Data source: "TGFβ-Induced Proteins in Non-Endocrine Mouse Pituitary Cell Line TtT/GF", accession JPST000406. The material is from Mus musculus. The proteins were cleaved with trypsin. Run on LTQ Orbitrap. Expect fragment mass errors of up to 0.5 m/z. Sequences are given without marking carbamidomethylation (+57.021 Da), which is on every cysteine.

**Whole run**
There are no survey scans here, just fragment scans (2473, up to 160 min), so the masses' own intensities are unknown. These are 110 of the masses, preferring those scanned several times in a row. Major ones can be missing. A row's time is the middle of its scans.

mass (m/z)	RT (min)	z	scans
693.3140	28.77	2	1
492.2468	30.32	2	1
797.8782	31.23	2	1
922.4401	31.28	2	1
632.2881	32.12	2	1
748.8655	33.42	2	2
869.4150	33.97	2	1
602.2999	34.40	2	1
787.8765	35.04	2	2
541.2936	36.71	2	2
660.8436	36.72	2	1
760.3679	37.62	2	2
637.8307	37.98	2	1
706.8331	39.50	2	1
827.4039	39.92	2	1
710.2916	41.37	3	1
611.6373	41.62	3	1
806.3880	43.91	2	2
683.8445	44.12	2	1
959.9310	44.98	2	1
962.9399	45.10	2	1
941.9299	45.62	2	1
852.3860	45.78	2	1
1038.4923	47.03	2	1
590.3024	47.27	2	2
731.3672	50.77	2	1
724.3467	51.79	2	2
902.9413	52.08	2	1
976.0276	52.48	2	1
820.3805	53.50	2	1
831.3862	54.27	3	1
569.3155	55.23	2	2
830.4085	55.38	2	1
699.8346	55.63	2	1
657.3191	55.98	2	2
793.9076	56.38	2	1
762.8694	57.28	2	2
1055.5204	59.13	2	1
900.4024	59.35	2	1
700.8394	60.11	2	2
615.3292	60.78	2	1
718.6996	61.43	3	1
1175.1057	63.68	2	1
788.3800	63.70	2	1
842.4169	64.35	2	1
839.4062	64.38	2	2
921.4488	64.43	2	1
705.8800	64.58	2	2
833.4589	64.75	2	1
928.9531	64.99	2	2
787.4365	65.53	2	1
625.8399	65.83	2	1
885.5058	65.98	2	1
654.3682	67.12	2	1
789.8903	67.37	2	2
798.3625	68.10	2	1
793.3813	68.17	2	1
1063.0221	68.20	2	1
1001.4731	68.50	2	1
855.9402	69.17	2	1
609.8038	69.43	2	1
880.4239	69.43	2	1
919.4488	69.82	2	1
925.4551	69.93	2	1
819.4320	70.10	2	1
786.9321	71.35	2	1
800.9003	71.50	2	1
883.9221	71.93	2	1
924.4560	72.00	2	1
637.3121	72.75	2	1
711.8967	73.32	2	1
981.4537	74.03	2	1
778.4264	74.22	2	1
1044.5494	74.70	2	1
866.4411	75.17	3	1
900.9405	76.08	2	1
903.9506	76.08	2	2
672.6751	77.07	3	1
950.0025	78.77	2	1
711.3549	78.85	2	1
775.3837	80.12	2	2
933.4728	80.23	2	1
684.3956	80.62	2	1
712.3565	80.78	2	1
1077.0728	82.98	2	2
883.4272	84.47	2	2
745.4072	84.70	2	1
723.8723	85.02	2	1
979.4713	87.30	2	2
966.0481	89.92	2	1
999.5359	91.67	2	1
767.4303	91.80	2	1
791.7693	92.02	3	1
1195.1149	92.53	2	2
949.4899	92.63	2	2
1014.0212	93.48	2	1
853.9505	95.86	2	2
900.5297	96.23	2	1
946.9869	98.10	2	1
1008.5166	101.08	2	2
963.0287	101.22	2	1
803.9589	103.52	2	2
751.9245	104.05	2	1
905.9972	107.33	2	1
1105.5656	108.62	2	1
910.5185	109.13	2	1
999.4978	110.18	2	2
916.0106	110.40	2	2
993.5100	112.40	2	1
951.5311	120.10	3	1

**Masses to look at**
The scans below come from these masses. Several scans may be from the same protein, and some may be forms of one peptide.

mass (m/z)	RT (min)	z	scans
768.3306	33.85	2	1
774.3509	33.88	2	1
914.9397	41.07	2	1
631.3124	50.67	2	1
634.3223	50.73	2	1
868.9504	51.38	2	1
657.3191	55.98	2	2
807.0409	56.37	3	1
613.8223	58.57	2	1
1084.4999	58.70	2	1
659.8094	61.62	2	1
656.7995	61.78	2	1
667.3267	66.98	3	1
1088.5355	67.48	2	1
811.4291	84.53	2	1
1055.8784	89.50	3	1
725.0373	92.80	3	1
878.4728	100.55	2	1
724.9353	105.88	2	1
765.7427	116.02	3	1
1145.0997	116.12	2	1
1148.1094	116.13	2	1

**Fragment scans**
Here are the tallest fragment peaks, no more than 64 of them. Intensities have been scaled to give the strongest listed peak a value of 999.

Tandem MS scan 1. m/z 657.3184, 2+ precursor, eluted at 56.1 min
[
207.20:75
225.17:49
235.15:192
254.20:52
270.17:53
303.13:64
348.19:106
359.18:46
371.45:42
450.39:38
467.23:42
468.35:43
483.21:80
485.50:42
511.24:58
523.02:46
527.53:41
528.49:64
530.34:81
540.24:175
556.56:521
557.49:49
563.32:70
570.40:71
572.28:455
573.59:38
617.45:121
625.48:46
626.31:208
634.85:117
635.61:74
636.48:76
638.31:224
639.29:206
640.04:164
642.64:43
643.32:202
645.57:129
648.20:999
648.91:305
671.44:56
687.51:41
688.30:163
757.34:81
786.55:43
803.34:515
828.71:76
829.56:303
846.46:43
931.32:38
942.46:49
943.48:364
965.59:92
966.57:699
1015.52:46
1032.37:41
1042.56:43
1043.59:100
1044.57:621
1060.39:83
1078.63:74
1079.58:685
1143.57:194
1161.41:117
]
Top hit: YALYDASFETK[Label:13C(6)]
Assignment confidence: 99%
Runners-up: n/a
Source protein: Destrin (Dstn, Q9R0P5)
Peak labels:
- a2, 207.20
- b2, 235.15
- y2, 254.20
- b3, 348.19
- a4, 483.21
- b4, 511.24
- y4, 530.34
- y9++, 540.24
- y5, 617.45
- b5, 626.31
- prec-H2O++, 648.20
- y6-NH3, 671.44
- y6, 688.30
- y7, 803.34
- b8, 931.32
- y8, 966.57
- b9-H2O, 1042.56
- b9, 1060.39
- y9, 1079.58
- b10-H2O, 1143.57
- b10, 1161.41

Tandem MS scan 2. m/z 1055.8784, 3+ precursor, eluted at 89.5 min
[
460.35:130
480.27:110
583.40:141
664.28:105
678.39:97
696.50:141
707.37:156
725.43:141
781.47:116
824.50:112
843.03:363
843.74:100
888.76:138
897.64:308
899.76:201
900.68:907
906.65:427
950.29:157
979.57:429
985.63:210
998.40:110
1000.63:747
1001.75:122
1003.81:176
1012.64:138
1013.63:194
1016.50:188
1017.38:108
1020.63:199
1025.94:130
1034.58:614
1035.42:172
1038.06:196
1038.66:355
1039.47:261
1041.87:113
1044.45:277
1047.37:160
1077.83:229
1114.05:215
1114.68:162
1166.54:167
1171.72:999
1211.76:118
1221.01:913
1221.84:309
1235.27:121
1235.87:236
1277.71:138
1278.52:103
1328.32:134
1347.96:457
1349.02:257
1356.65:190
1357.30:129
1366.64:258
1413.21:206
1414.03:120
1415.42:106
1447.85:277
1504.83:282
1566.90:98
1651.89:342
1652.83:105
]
Top hit: VIQLGTLVDNLTVDPATGDILAGCHPNPMK[Label:13C(6)]
Assignment confidence: 90%
Runners-up: n/a
Source protein: Serum paraoxonase/lactonase 3 (Pon3, Q62087)
Peak labels:
- b7-H2O, 707.37
- b7, 725.43
- b8, 824.50
- y16++, 843.03
- y17++, 900.68
- y18++, 950.29
- y19++, 1000.63
- y21++, 1114.05
- b11, 1166.54
- y22++, 1171.72
- y23++, 1221.01
- y24++, 1277.71
- y25++, 1328.32
- y26++, 1356.65
- b13, 1366.64
- y27++, 1413.21

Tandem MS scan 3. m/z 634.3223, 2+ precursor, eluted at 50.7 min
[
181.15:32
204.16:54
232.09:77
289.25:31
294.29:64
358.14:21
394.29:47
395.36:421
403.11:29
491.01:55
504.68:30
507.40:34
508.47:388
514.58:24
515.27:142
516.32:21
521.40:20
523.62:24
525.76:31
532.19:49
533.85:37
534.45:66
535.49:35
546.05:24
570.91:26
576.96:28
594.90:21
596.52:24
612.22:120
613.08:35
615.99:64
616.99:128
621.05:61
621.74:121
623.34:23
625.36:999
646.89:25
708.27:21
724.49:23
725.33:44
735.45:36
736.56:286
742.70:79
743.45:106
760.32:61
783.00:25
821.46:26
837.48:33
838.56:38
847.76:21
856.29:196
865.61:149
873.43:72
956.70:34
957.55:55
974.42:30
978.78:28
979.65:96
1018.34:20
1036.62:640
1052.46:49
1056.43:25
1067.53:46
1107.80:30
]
Top hit: CAGNEDIITLR[Label:13C(6)]
Assignment confidence: 99%
Runners-up: n/a
Source protein: Proliferating cell nuclear antigen (Pcna, P17918)
Peak labels:
- y1, 181.15
- a2, 204.16
- b2, 232.09
- b3, 289.25
- y2, 294.29
- y3, 395.36
- b4, 403.11
- y4, 508.47
- b5-NH3, 515.27
- b5-NH3 isotope, 516.32
- b5, 532.19
- prec-H2O++, 625.36
- y6, 736.56
- b7-NH3, 743.45
- b7, 760.32
- b8-NH3, 856.29
- y7, 865.61
- b8, 873.43
- b9-NH3, 957.55
- b9, 974.42
- y8, 979.65
- y9, 1036.62
- y10, 1107.80

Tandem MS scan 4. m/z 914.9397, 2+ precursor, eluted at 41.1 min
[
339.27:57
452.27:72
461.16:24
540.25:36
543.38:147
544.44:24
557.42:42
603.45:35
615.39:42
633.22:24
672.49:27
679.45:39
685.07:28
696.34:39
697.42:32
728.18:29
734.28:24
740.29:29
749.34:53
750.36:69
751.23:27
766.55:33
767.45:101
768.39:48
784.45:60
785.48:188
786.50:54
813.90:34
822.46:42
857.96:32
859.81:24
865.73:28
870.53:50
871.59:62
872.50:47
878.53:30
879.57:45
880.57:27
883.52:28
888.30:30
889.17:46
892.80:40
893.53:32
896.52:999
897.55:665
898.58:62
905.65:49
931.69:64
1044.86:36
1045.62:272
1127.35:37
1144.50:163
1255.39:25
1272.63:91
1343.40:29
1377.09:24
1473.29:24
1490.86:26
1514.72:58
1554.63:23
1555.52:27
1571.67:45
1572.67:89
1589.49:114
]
Top hit: NAENQQVNNDSYLVSK[Label:13C(6)]
Assignment confidence: 99%
Runners-up: n/a
Source protein: Large subunit GTPase 1 homolog (Lsg1, Q3UM18)
Peak labels:
- y3, 339.27
- y4, 452.27
- b5-NH3, 540.25
- b5, 557.42
- y5, 615.39
- b7-NH3, 767.45
- b7-NH3 isotope, 768.39
- b7, 784.45
- y14++, 822.46
- y15++, 857.96
- y9, 1045.62
- b10, 1127.35
- y10, 1144.50
- y11, 1272.63
- y13, 1514.72
- b14-H2O, 1571.67
- b14-NH3, 1572.67
- b14, 1589.49

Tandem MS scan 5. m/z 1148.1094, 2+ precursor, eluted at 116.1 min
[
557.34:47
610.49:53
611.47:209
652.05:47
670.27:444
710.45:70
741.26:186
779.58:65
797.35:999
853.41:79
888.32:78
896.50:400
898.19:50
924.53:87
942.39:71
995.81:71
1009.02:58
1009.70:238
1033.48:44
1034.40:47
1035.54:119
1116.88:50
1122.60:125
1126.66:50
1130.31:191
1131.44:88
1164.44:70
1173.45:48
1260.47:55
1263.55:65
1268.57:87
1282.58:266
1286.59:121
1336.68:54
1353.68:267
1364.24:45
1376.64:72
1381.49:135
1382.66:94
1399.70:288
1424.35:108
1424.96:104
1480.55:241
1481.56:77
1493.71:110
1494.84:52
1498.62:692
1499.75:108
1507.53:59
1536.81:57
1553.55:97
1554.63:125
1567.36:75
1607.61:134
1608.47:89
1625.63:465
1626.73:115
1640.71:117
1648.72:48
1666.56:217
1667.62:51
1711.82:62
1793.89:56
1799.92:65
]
Top hit: INALTAASEAACLIVSVDETIK[Label:13C(6)]
Assignment confidence: 99%
Runners-up: n/a
Source protein: T-complex protein 1 subunit eta (Cct7, P80313)
Peak labels:
- y5, 611.47
- y6, 710.45
- y7, 797.35
- b9-H2O, 853.41
- y8, 896.50
- b10-H2O, 924.53
- b10, 942.39
- y9, 1009.70
- y20++, 1034.40
- y10, 1122.60
- b12, 1173.45
- b13-H2O, 1268.57
- y11, 1282.58
- b13, 1286.59
- y12-NH3, 1336.68
- y12, 1353.68
- b14-H2O, 1381.49
- b14, 1399.70
- y13, 1424.96
- b15-H2O, 1480.55
- b15, 1498.62
- b15 isotope, 1499.75
- y14-NH3, 1536.81
- y14, 1553.55
- y15, 1640.71
- y16, 1711.82
- b18, 1799.92

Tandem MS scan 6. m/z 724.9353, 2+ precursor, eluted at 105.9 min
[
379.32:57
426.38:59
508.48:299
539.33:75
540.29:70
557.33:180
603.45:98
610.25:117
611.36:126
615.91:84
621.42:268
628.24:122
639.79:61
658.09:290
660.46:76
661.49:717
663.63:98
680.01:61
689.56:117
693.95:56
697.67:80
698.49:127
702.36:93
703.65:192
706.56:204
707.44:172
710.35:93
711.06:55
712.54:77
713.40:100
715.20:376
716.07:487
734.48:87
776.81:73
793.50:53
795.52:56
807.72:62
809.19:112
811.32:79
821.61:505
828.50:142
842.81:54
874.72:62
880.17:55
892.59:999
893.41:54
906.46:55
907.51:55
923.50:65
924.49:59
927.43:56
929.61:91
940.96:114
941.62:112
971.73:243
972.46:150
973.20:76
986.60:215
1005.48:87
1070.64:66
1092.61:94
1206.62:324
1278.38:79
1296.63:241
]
Top hit: IENSLASLLELLK[Label:13C(6)]
Assignment confidence: 99%
Runners-up: n/a
Source protein: N-alpha-acetyltransferase 25, NatB auxiliary subunit (Naa25, Q8BWZ3)
Peak labels:
- y3, 379.32
- b4-H2O, 426.38
- y4, 508.48
- b5-H2O, 539.33
- b5, 557.33
- y5-H2O, 603.45
- b6-H2O, 610.25
- b6-NH3, 611.36
- y5, 621.42
- b6, 628.24
- prec-H2O++, 716.07
- y6, 734.48
- b8-NH3, 811.32
- y7, 821.61
- b8, 828.50
- y8-H2O, 874.72
- y8, 892.59
- y8 isotope, 893.41
- b9-H2O, 923.50
- b9, 941.62
- y9, 1005.48
- b10, 1070.64
- y10, 1092.61
- y11, 1206.62
- b12, 1296.63

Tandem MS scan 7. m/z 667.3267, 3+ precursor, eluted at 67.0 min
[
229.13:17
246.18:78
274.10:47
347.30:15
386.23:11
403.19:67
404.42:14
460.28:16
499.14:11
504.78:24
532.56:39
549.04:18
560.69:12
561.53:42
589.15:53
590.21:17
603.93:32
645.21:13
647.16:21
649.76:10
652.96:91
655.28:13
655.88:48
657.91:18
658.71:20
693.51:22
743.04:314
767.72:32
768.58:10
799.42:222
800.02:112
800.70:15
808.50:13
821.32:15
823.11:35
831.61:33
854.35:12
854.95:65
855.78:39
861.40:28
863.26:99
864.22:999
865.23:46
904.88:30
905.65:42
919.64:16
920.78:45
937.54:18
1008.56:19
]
Top hit: CLELFSELAEDK[Label:13C(6)]ENYK[Label:13C(6)]
Assignment confidence: 99%
Runners-up: n/a
Source protein: Heat shock protein HSP 90-beta (Hsp90ab1, P11499)
Peak labels:
- a2, 246.18
- b2, 274.10
- b3, 403.19
- y8++, 504.78
- b9++, 532.56
- y9++, 561.53
- y5, 693.51
- y12++, 743.04
- y13++, 799.42
- y14-H2O++, 854.95
- b7-H2O, 861.40
- y14++, 864.22
- y15++, 920.78

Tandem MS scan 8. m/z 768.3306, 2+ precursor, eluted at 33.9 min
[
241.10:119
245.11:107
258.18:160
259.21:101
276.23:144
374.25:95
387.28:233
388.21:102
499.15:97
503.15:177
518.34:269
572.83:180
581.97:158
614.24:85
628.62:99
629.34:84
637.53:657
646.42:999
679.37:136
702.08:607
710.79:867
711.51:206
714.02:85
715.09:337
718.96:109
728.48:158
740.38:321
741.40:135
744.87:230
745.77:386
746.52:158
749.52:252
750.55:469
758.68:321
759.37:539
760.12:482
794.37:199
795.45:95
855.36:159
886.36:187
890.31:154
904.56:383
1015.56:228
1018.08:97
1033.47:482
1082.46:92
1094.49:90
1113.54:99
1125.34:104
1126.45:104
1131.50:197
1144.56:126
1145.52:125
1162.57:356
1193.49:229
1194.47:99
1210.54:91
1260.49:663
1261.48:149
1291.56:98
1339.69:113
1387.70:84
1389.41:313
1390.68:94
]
Top hit: DEEEEEEKLEEK
Assignment confidence: 99%
Runners-up: n/a
Source protein: Calnexin (Canx, P35564)
Peak labels:
- b2, 245.11
- y2-H2O, 258.18
- y2, 276.23
- b3, 374.25
- y3-H2O, 387.28
- b4, 503.15
- y4, 518.34
- y9++, 581.97
- b5-H2O, 614.24
- y5-NH3, 629.34
- y5, 646.42
- y11++, 710.79
- prec-H2O++, 759.37
- b7, 890.31
- y7, 904.56
- y8-H2O, 1015.56
- y8, 1033.47
- b9-H2O, 1113.54
- b9, 1131.50
- y9-H2O, 1144.56
- y9, 1162.57
- b10, 1260.49
- b10 isotope, 1261.48
- y10, 1291.56

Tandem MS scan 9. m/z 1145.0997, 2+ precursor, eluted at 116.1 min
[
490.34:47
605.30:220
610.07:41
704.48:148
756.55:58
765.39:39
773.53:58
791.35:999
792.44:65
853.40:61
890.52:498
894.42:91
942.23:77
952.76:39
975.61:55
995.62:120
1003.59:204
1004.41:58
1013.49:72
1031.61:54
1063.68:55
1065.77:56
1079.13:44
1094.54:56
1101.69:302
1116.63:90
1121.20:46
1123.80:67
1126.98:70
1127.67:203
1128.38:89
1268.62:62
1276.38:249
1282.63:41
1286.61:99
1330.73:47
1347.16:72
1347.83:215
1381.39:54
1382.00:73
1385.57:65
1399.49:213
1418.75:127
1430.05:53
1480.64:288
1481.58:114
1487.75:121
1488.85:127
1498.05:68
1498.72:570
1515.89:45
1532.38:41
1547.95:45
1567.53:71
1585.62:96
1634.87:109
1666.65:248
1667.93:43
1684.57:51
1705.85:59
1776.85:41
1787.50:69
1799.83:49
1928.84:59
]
Against scan 5, this peptide measures about 6.02 Da lighter. The peaks in common include scan 5's b13, b14, b15 and b18. Shifted by that mass: scan 5's y5 to 605.30, y6 to 704.48, y7 to 791.35, y8 to 890.52, y9 to 1003.59.
Top hit: INALTAASEAACLIVSVDETIK
Assignment confidence: 99%
Runners-up: n/a
Source protein: T-complex protein 1 subunit eta (Cct7, P80313)
Peak labels:
- y4, 490.34
- y5, 605.30
- y6, 704.48
- y7-H2O, 773.53
- y7, 791.35
- y7 isotope, 792.44
- y8, 890.52
- b11-H2O, 995.62
- y9, 1003.59
- y9 isotope, 1004.41
- b11, 1013.49
- y20++, 1031.61
- y10, 1116.63
- b13-H2O, 1268.62
- y11, 1276.38
- b13, 1286.61
- y12-NH3, 1330.73
- y12, 1347.83
- b14, 1399.49
- y13, 1418.75
- b15-H2O, 1480.64
- b15-H2O isotope, 1481.58
- b15, 1498.72
- y14, 1547.95
- b16, 1585.62
- y15, 1634.87
- b17-NH3, 1667.93
- y16, 1705.85
- y17, 1776.85
- b18, 1799.83
- b19, 1928.84

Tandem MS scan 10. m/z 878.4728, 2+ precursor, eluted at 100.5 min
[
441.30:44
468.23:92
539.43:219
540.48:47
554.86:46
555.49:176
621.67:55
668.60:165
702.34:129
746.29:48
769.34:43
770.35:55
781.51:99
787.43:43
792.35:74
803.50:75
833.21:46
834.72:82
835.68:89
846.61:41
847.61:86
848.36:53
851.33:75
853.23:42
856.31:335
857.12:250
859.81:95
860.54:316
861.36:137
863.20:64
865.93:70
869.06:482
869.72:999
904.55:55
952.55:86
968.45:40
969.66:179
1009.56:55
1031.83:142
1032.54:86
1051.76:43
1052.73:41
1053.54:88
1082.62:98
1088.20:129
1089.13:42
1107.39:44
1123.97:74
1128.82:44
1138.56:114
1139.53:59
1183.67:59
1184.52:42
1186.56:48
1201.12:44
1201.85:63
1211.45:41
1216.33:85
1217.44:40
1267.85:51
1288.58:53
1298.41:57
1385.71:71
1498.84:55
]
Top hit: QELSSELSTLLSSLSR[Label:13C(6)]
Assignment confidence: 99%
Runners-up: n/a
Source protein: Nucleoporin NUP188 (Nup188, Q6ZQH8)
Peak labels:
- b4-NH3, 441.30
- y4, 468.23
- y5, 555.49
- y6, 668.60
- b7-H2O, 769.34
- b7-NH3, 770.35
- y7, 781.51
- b7, 787.43
- b8-H2O, 856.31
- prec-H2O++, 869.72
- y9-NH3, 952.55
- y9, 969.66
- y10, 1082.62
- b11-H2O, 1183.67
- b11, 1201.85
- b12, 1288.58
- y13, 1385.71
- y14, 1498.84

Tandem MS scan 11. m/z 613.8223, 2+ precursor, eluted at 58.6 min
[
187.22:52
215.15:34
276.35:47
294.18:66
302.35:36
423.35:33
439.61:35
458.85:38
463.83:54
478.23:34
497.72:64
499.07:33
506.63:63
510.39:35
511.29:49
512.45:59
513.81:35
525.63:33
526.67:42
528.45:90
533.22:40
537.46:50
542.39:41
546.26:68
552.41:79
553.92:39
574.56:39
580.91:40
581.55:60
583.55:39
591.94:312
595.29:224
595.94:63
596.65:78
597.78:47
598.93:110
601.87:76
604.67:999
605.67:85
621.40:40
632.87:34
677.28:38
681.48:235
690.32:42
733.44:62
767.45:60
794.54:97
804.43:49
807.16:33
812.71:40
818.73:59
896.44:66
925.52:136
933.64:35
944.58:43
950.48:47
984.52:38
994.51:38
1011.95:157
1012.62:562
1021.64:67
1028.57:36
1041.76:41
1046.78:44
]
Top hit: TLSMIEEEIR[Label:13C(6)]
Assignment confidence: 99%
Runners-up: n/a
Source protein: PALM2-AKAP2 fusion protein (Pakap, O54931)
Peak labels:
- a2, 187.22
- b2, 215.15
- y2-H2O, 276.35
- b3, 302.35
- y3, 423.35
- b5-H2O, 528.45
- y4, 552.41
- prec-H2O++, 604.67
- y5, 681.48
- y6, 794.54
- b7, 804.43
- y7, 925.52
- b8, 933.64
- y8-H2O, 994.51
- y8, 1012.62
- b9-H2O, 1028.57

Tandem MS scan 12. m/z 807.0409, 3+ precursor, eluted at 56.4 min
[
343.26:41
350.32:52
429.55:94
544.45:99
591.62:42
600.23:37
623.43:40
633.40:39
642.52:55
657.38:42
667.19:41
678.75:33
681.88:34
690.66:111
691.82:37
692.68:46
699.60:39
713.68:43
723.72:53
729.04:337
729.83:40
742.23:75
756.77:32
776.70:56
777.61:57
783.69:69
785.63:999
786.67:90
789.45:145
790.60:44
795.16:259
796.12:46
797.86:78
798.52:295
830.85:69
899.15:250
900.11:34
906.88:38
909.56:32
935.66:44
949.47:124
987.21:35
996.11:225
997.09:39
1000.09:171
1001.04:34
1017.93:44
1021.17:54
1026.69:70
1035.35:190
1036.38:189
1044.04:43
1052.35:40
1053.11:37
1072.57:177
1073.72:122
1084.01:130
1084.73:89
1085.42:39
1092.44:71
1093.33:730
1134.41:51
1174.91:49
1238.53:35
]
Top hit: AYDATTHFETTCDDIK[Label:13C(6)]DIYK[Label:13C(6)]
Assignment confidence: 99%
Runners-up: n/a
Source protein: Rab GDP dissociation inhibitor beta (Gdi2, Q61598)
Peak labels:
- b3, 350.32
- y3, 429.55
- y4, 544.45
- b6, 623.43
- y11++, 692.68
- y18+++, 729.04
- y14++, 899.15
- y15++, 949.47
- b17++, 996.11
- y16++, 1000.09
- y18++, 1093.33
- y19++, 1174.91
- b11, 1238.53

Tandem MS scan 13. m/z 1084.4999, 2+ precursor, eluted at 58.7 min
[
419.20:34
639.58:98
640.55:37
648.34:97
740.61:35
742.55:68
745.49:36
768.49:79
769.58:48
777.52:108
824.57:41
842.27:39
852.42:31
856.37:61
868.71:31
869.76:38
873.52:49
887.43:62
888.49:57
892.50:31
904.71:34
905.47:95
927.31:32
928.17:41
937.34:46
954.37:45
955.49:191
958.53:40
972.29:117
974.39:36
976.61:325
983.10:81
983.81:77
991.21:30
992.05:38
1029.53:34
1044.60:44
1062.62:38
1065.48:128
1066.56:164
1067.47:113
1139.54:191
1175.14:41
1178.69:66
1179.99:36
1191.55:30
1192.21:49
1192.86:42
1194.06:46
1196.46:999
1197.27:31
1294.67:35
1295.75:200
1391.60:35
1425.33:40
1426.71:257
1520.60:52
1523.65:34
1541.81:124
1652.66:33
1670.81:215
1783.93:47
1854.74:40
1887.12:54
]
Top hit: NAQAIEDMVGYAQETQHEK[Label:13C(6)]
Assignment confidence: 99%
Runners-up: n/a
Source protein: 26S proteasome non-ATPase regulatory subunit 1 (Psmd1, Q3TXS7)
Peak labels:
- y3, 419.20
- y11-H2O++, 639.58
- y5, 648.34
- b7, 742.55
- y6, 777.52
- b8-NH3, 856.37
- b8, 873.52
- y7-H2O, 887.43
- y15++, 892.50
- y7, 905.47
- y16++, 928.17
- b9-H2O, 954.37
- b9-NH3, 955.49
- y8-H2O, 958.53
- b9, 972.29
- y8, 976.61
- y17-H2O++, 983.10
- y17++, 992.05
- b10, 1029.53
- y9, 1139.54
- y10-H2O, 1178.69
- y10, 1196.46
- y10 isotope, 1197.27
- y11, 1295.75
- b13, 1391.60
- y12, 1426.71
- b14, 1520.60
- y13-H2O, 1523.65
- y13, 1541.81
- y14-H2O, 1652.66
- y14, 1670.81
- y15, 1783.93

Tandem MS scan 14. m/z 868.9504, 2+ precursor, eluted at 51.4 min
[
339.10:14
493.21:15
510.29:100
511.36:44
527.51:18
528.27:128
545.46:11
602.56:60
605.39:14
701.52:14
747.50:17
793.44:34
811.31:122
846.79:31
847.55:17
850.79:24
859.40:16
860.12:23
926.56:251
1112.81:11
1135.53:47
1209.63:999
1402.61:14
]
Top hit: AGDQGVPGEPGAVGPLGPR[Label:13C(6)]
Assignment confidence: 90%
Runners-up: n/a
Source protein: Collagen alpha-2(V) chain (Col5a2, Q3U962)
Peak labels:
- b6-H2O, 510.29
- b6, 528.27
- y5, 545.46
- y6, 602.56
- y7, 701.52
- b9-H2O, 793.44
- b9, 811.31
- prec-H2O++, 860.12
- y10, 926.56
- b13, 1135.53
- y13, 1209.63

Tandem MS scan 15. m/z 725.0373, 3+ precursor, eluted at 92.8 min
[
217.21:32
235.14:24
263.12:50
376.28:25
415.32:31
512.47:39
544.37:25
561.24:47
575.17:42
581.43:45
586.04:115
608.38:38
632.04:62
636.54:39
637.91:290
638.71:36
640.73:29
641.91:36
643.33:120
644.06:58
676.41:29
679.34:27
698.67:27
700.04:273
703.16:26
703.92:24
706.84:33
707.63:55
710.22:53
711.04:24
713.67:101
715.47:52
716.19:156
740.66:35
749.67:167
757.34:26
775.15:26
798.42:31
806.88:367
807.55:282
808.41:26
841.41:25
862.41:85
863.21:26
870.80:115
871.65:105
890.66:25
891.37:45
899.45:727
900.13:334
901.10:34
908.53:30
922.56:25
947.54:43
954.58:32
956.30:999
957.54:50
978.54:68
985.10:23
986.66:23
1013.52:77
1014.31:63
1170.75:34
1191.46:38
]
Top hit: FDLGQDVIDFTGHSLALYR[Label:13C(6)]
Assignment confidence: 99%
Runners-up: n/a
Source protein: Rab GDP dissociation inhibitor beta (Gdi2, Q61598)
Peak labels:
- a2, 235.14
- b2, 263.12
- b3, 376.28
- y9++, 512.47
- b5, 561.24
- y10++, 586.04
- y17+++, 637.91
- y11++, 643.33
- y12++, 700.04
- y13++, 749.67
- b7-H2O, 757.34
- y14++, 806.88
- y15-NH3++ or y15-H2O++, 862.41
- y15++, 870.80
- y16++, 899.45
- y8, 922.56
- y17++, 956.30
- y18++, 1013.52
- y10, 1170.75

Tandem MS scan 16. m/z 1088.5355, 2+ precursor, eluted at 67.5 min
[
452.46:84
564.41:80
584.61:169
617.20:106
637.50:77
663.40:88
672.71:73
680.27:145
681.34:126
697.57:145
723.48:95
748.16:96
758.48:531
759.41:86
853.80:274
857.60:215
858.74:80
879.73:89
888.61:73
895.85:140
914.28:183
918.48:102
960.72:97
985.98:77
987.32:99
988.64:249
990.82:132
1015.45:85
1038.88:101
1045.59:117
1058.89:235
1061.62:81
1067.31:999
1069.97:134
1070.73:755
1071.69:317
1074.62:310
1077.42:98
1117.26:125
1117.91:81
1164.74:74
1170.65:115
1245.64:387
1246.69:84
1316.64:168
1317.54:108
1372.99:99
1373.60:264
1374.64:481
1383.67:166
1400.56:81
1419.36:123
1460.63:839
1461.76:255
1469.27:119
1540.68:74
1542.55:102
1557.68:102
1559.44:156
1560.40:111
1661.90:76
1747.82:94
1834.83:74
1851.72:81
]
Top hit: ELVSSTVSGAQEMVSSSVSSAK[Label:13C(6)]
Assignment confidence: 99%
Runners-up: n/a
Source protein: Perilipin-3 (Plin3, Q9DBG5)
Peak labels:
- y6, 584.61
- b6, 617.20
- y8, 758.48
- y8 isotope, 759.41
- y9, 857.60
- y9 isotope, 858.74
- y10, 988.64
- b12-H2O, 1170.65
- y12, 1245.64
- y12 isotope, 1246.69
- y13, 1316.64
- y13 isotope, 1317.54
- y14, 1373.60
- b14-H2O, 1400.56
- y15, 1460.63
- y15 isotope, 1461.76
- b17-H2O, 1661.90
- y18, 1747.82
- y19, 1834.83

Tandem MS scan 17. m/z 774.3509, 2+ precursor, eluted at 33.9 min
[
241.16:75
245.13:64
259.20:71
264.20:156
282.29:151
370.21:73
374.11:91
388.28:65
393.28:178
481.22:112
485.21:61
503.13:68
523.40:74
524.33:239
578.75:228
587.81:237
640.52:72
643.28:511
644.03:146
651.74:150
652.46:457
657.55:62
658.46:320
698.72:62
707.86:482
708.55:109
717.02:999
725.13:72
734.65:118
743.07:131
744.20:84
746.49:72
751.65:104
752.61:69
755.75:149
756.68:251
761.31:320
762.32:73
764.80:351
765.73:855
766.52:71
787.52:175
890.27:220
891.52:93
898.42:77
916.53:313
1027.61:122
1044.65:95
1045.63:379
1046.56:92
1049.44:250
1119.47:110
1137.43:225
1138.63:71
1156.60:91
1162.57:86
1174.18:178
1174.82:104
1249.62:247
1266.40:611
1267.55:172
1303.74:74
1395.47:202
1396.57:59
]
Compared with scan 8, this peptide measures about 12.04 Da heavier. Recurring here: scan 8's b2, b3, b4 and b7. Shifted by that mass, divided by the ion's charge: that scan's y5 to 658.46, y7 to 916.53, y8 to 1045.63, y9++ to 587.81, y10 to 1303.74.
Top hit: DEEEEEEK[Label:13C(6)]LEEK[Label:13C(6)]
Assignment confidence: 99%
Runners-up: n/a
Source protein: Calnexin (Canx, P35564)
Peak labels:
- b2, 245.13
- y2-H2O, 264.20
- y2, 282.29
- b3, 374.11
- y3-H2O, 393.28
- b4-H2O, 485.21
- b4, 503.13
- y8++, 523.40
- y4, 524.33
- y9++, 587.81
- y5-H2O, 640.52
- y10++, 652.46
- y5, 658.46
- y11-H2O++, 707.86
- y11++, 717.02
- b6, 761.31
- b6 isotope, 762.32
- prec-H2O++, 765.73
- y6, 787.52
- b7, 890.27
- y7-H2O, 898.42
- y7, 916.53
- y8-H2O, 1027.61
- y8, 1045.63
- y8 isotope, 1046.56
- b9-H2O, 1119.47
- b9, 1137.43
- y9-H2O, 1156.60
- b10-NH3, 1249.62
- y10, 1303.74
- b11, 1395.47
- b11 isotope, 1396.57

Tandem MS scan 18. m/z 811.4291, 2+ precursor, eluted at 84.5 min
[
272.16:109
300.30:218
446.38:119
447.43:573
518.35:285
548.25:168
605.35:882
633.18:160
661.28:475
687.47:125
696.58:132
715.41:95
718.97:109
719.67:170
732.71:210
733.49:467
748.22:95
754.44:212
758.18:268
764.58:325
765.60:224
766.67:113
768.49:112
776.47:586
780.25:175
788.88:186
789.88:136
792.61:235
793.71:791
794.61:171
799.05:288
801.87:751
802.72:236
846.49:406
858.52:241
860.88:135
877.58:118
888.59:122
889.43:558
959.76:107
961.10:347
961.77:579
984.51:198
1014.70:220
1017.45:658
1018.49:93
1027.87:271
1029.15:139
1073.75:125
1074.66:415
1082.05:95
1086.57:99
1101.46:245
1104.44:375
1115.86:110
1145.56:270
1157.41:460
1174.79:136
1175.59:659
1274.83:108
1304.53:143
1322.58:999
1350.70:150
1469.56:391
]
Top hit: ALYEALDLQSAFFK[Label:13C(6)]
Assignment confidence: 99%
Runners-up: n/a
Source protein: Farnesyl pyrophosphate synthase (Fdps, Q920E5)
Peak labels:
- y2, 300.30
- y3, 447.43
- y4, 518.35
- b5, 548.25
- y5, 605.35
- b6, 661.28
- y6-H2O, 715.41
- y12++, 719.67
- y6, 733.49
- b7, 776.47
- y7, 846.49
- b8, 889.43
- y8, 961.77
- b9, 1017.45
- b9 isotope, 1018.49
- y9, 1074.66
- b10-H2O, 1086.57
- b10, 1104.44
- y10, 1145.56
- b11, 1175.59
- y11, 1274.83
- b12-H2O, 1304.53
- b12, 1322.58
- b13, 1469.56

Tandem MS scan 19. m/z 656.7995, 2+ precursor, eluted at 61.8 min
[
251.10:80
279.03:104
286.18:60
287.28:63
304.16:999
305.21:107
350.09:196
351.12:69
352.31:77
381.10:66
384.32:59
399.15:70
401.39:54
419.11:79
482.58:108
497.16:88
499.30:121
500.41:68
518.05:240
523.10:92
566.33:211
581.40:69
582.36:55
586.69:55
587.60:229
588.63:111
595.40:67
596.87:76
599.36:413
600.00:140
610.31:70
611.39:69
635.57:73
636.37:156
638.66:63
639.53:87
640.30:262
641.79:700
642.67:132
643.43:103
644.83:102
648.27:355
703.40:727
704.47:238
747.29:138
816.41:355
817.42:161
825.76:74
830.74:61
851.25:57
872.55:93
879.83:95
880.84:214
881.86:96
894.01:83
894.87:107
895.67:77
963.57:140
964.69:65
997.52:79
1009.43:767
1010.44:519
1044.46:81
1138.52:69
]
Top hit: DYAFIHFDER
Assignment confidence: 99%
Runners-up: n/a
Source protein: Heterogeneous nuclear ribonucleoprotein Q (Syncrip, Q7TMK9)
Peak labels:
- a2, 251.10
- b2, 279.03
- y2-H2O, 286.18
- y2-NH3, 287.28
- y2, 304.16
- b3, 350.09
- y5++, 352.31
- y3, 419.11
- y7++, 482.58
- b4, 497.16
- y8++, 518.05
- y4, 566.33
- y9++, 599.36
- b5, 610.31
- prec-H2O++, 648.27
- y5, 703.40
- y5 isotope, 704.47
- b6, 747.29
- y6, 816.41
- y6 isotope, 817.42
- y7, 963.57
- y7 isotope, 964.69
- b8, 1009.43
- b8 isotope, 1010.44
- b9, 1138.52

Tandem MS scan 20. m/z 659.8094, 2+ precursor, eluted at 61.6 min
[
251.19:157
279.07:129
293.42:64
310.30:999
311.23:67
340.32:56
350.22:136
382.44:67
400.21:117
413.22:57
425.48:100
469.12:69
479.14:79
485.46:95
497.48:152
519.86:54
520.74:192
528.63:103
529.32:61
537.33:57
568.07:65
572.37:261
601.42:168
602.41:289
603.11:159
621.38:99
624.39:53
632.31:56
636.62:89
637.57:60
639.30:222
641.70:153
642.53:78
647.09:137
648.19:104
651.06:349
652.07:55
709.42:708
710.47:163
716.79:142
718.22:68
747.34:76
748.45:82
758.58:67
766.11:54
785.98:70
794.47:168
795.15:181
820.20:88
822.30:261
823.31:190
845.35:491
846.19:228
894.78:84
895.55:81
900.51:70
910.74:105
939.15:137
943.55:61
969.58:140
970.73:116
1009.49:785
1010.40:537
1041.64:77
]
Against scan 19, this peptide measures about 6.02 Da heavier. The peaks in common include scan 19's b2, b3, b6 and b8. Moved by the same mass, divided by the ion's charge: that scan's y2 to 310.30, y4 to 572.37, y5 to 709.42, y7 to 969.58, y7++ to 485.46.
Top hit: DYAFIHFDER[Label:13C(6)]
Assignment confidence: 99%
Runners-up: n/a
Source protein: Heterogeneous nuclear ribonucleoprotein Q (Syncrip, Q7TMK9)
Peak labels:
- a2, 251.19
- b2, 279.07
- y2, 310.30
- b3, 350.22
- b4-H2O, 479.14
- y7++, 485.46
- y4, 572.37
- y9++, 602.41
- prec-H2O++, 651.06
- y5, 709.42
- y5 isotope, 710.47
- b6, 747.34
- y7, 969.58
- b8, 1009.49
- b8 isotope, 1010.40

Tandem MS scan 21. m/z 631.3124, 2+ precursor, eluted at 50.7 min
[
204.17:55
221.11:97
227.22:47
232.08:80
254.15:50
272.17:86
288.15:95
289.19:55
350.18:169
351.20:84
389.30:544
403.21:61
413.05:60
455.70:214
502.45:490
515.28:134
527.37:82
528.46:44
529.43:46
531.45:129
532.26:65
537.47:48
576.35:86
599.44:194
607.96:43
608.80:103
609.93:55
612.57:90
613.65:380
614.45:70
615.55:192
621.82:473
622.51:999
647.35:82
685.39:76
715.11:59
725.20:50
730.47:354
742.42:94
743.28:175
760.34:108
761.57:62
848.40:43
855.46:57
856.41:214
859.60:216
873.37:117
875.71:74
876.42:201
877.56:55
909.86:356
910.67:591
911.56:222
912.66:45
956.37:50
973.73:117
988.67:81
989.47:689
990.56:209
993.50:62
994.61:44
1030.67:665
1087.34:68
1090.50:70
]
Compared with scan 3, this peptide measures about 6.02 Da lighter. The peaks in common include that scan's b2, b3, b4, b5, b7 and b8. Shifted by that mass: scan 3's y3 to 389.30, y4 to 502.45, y6 to 730.47, y7 to 859.60, y8 to 973.73.
Top hit: CAGNEDIITLR
Assignment confidence: 99%
Runners-up: n/a
Source protein: Proliferating cell nuclear antigen (Pcna, P17918)
Peak labels:
- a2, 204.17
- b2, 232.08
- b3-NH3, 272.17
- b3, 289.19
- y3, 389.30
- b4, 403.21
- y4, 502.45
- b5-NH3, 515.28
- b5, 532.26
- y5, 615.55
- prec-H2O++, 622.51
- b6, 647.35
- y6, 730.47
- b7-H2O, 742.42
- b7-NH3, 743.28
- b7, 760.34
- b8-H2O, 855.46
- b8-NH3, 856.41
- y7, 859.60
- b8, 873.37
- y8, 973.73
- y9, 1030.67

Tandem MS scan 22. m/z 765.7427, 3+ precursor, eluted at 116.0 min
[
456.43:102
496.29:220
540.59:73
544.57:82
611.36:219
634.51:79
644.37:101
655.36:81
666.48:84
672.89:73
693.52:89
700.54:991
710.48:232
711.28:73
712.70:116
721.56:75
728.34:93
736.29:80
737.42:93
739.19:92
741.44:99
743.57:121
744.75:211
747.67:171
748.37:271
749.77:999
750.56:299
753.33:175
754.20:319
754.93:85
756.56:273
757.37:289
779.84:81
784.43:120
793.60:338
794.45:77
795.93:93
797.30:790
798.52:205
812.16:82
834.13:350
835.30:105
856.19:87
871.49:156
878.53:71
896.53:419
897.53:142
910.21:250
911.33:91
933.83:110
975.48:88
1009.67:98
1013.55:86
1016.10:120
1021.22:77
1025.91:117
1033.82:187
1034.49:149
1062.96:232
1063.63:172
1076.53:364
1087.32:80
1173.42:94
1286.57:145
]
The same neutral mass as scan 5, at another charge and at about the same time. Recurring here: that scan's b13, y5, y6, y7, y8, y9 and y20++.
Top hit: INALTAASEAACLIVSVDETIK[Label:13C(6)]
Assignment confidence: 99%
Runners-up: n/a
Source protein: T-complex protein 1 subunit eta (Cct7, P80313)
Peak labels:
- y4, 496.29
- y5, 611.36
- b7, 655.36
- b14++, 700.54
- y6, 710.48
- b15++, 749.77
- b16-H2O++, 784.43
- b16++, 793.60
- y7, 797.30
- b17-H2O++, 834.13
- b9, 871.49
- y8-H2O, 878.53
- y8, 896.53
- y8 isotope, 897.53
- y9, 1009.67
- b11, 1013.55
- y20++, 1034.49
- b13, 1286.57

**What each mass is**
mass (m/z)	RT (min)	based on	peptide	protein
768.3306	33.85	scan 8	DEEEEEEKLEEK	Canx
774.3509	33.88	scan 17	DEEEEEEK[Label:13C(6)]LEEK[Label:13C(6)]	Canx
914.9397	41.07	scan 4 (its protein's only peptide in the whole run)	NAENQQVNNDSYLVSK[Label:13C(6)]	Lsg1 (rests on one peptide)
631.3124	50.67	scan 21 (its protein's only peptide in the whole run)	CAGNEDIITLR	Pcna (rests on one peptide)
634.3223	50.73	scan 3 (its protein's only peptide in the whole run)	CAGNEDIITLR[Label:13C(6)]	Pcna (rests on one peptide)
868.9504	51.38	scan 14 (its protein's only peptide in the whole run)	AGDQGVPGEPGAVGPLGPR[Label:13C(6)]	Col5a2 (rests on one peptide)
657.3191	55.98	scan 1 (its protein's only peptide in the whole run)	YALYDASFETK[Label:13C(6)]	Dstn (rests on one peptide)
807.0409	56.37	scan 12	AYDATTHFETTCDDIK[Label:13C(6)]DIYK[Label:13C(6)]	Gdi2
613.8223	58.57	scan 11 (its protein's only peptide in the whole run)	TLSMIEEEIR[Label:13C(6)]	Pakap (rests on one peptide)
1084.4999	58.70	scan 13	NAQAIEDMVGYAQETQHEK[Label:13C(6)]	Psmd1
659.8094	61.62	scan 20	DYAFIHFDER[Label:13C(6)]	Syncrip
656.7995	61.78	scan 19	DYAFIHFDER	Syncrip
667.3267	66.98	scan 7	CLELFSELAEDK[Label:13C(6)]ENYK[Label:13C(6)]	Hsp90ab1
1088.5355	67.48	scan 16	ELVSSTVSGAQEMVSSSVSSAK[Label:13C(6)]	Plin3
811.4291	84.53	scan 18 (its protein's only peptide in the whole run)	ALYEALDLQSAFFK[Label:13C(6)]	Fdps (rests on one peptide)
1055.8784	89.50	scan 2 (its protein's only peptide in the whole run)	VIQLGTLVDNLTVDPATGDILAGCHPNPMK[Label:13C(6)]	Pon3 (rests on one peptide)
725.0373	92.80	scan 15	FDLGQDVIDFTGHSLALYR[Label:13C(6)]	Gdi2
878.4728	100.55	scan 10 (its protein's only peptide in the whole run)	QELSSELSTLLSSLSR[Label:13C(6)]	Nup188 (rests on one peptide)
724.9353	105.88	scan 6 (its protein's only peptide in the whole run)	IENSLASLLELLK[Label:13C(6)]	Naa25 (rests on one peptide)
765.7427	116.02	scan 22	INALTAASEAACLIVSVDETIK[Label:13C(6)]	Cct7
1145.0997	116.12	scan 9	INALTAASEAACLIVSVDETIK	Cct7
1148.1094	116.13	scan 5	INALTAASEAACLIVSVDETIK[Label:13C(6)]	Cct7

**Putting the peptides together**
- Scans 12 and 15: 2 peptides of Rab GDP dissociation inhibitor beta (Gdi2, Q61598). These scans cover residues 175-193 and 403-422 of its 445 residues.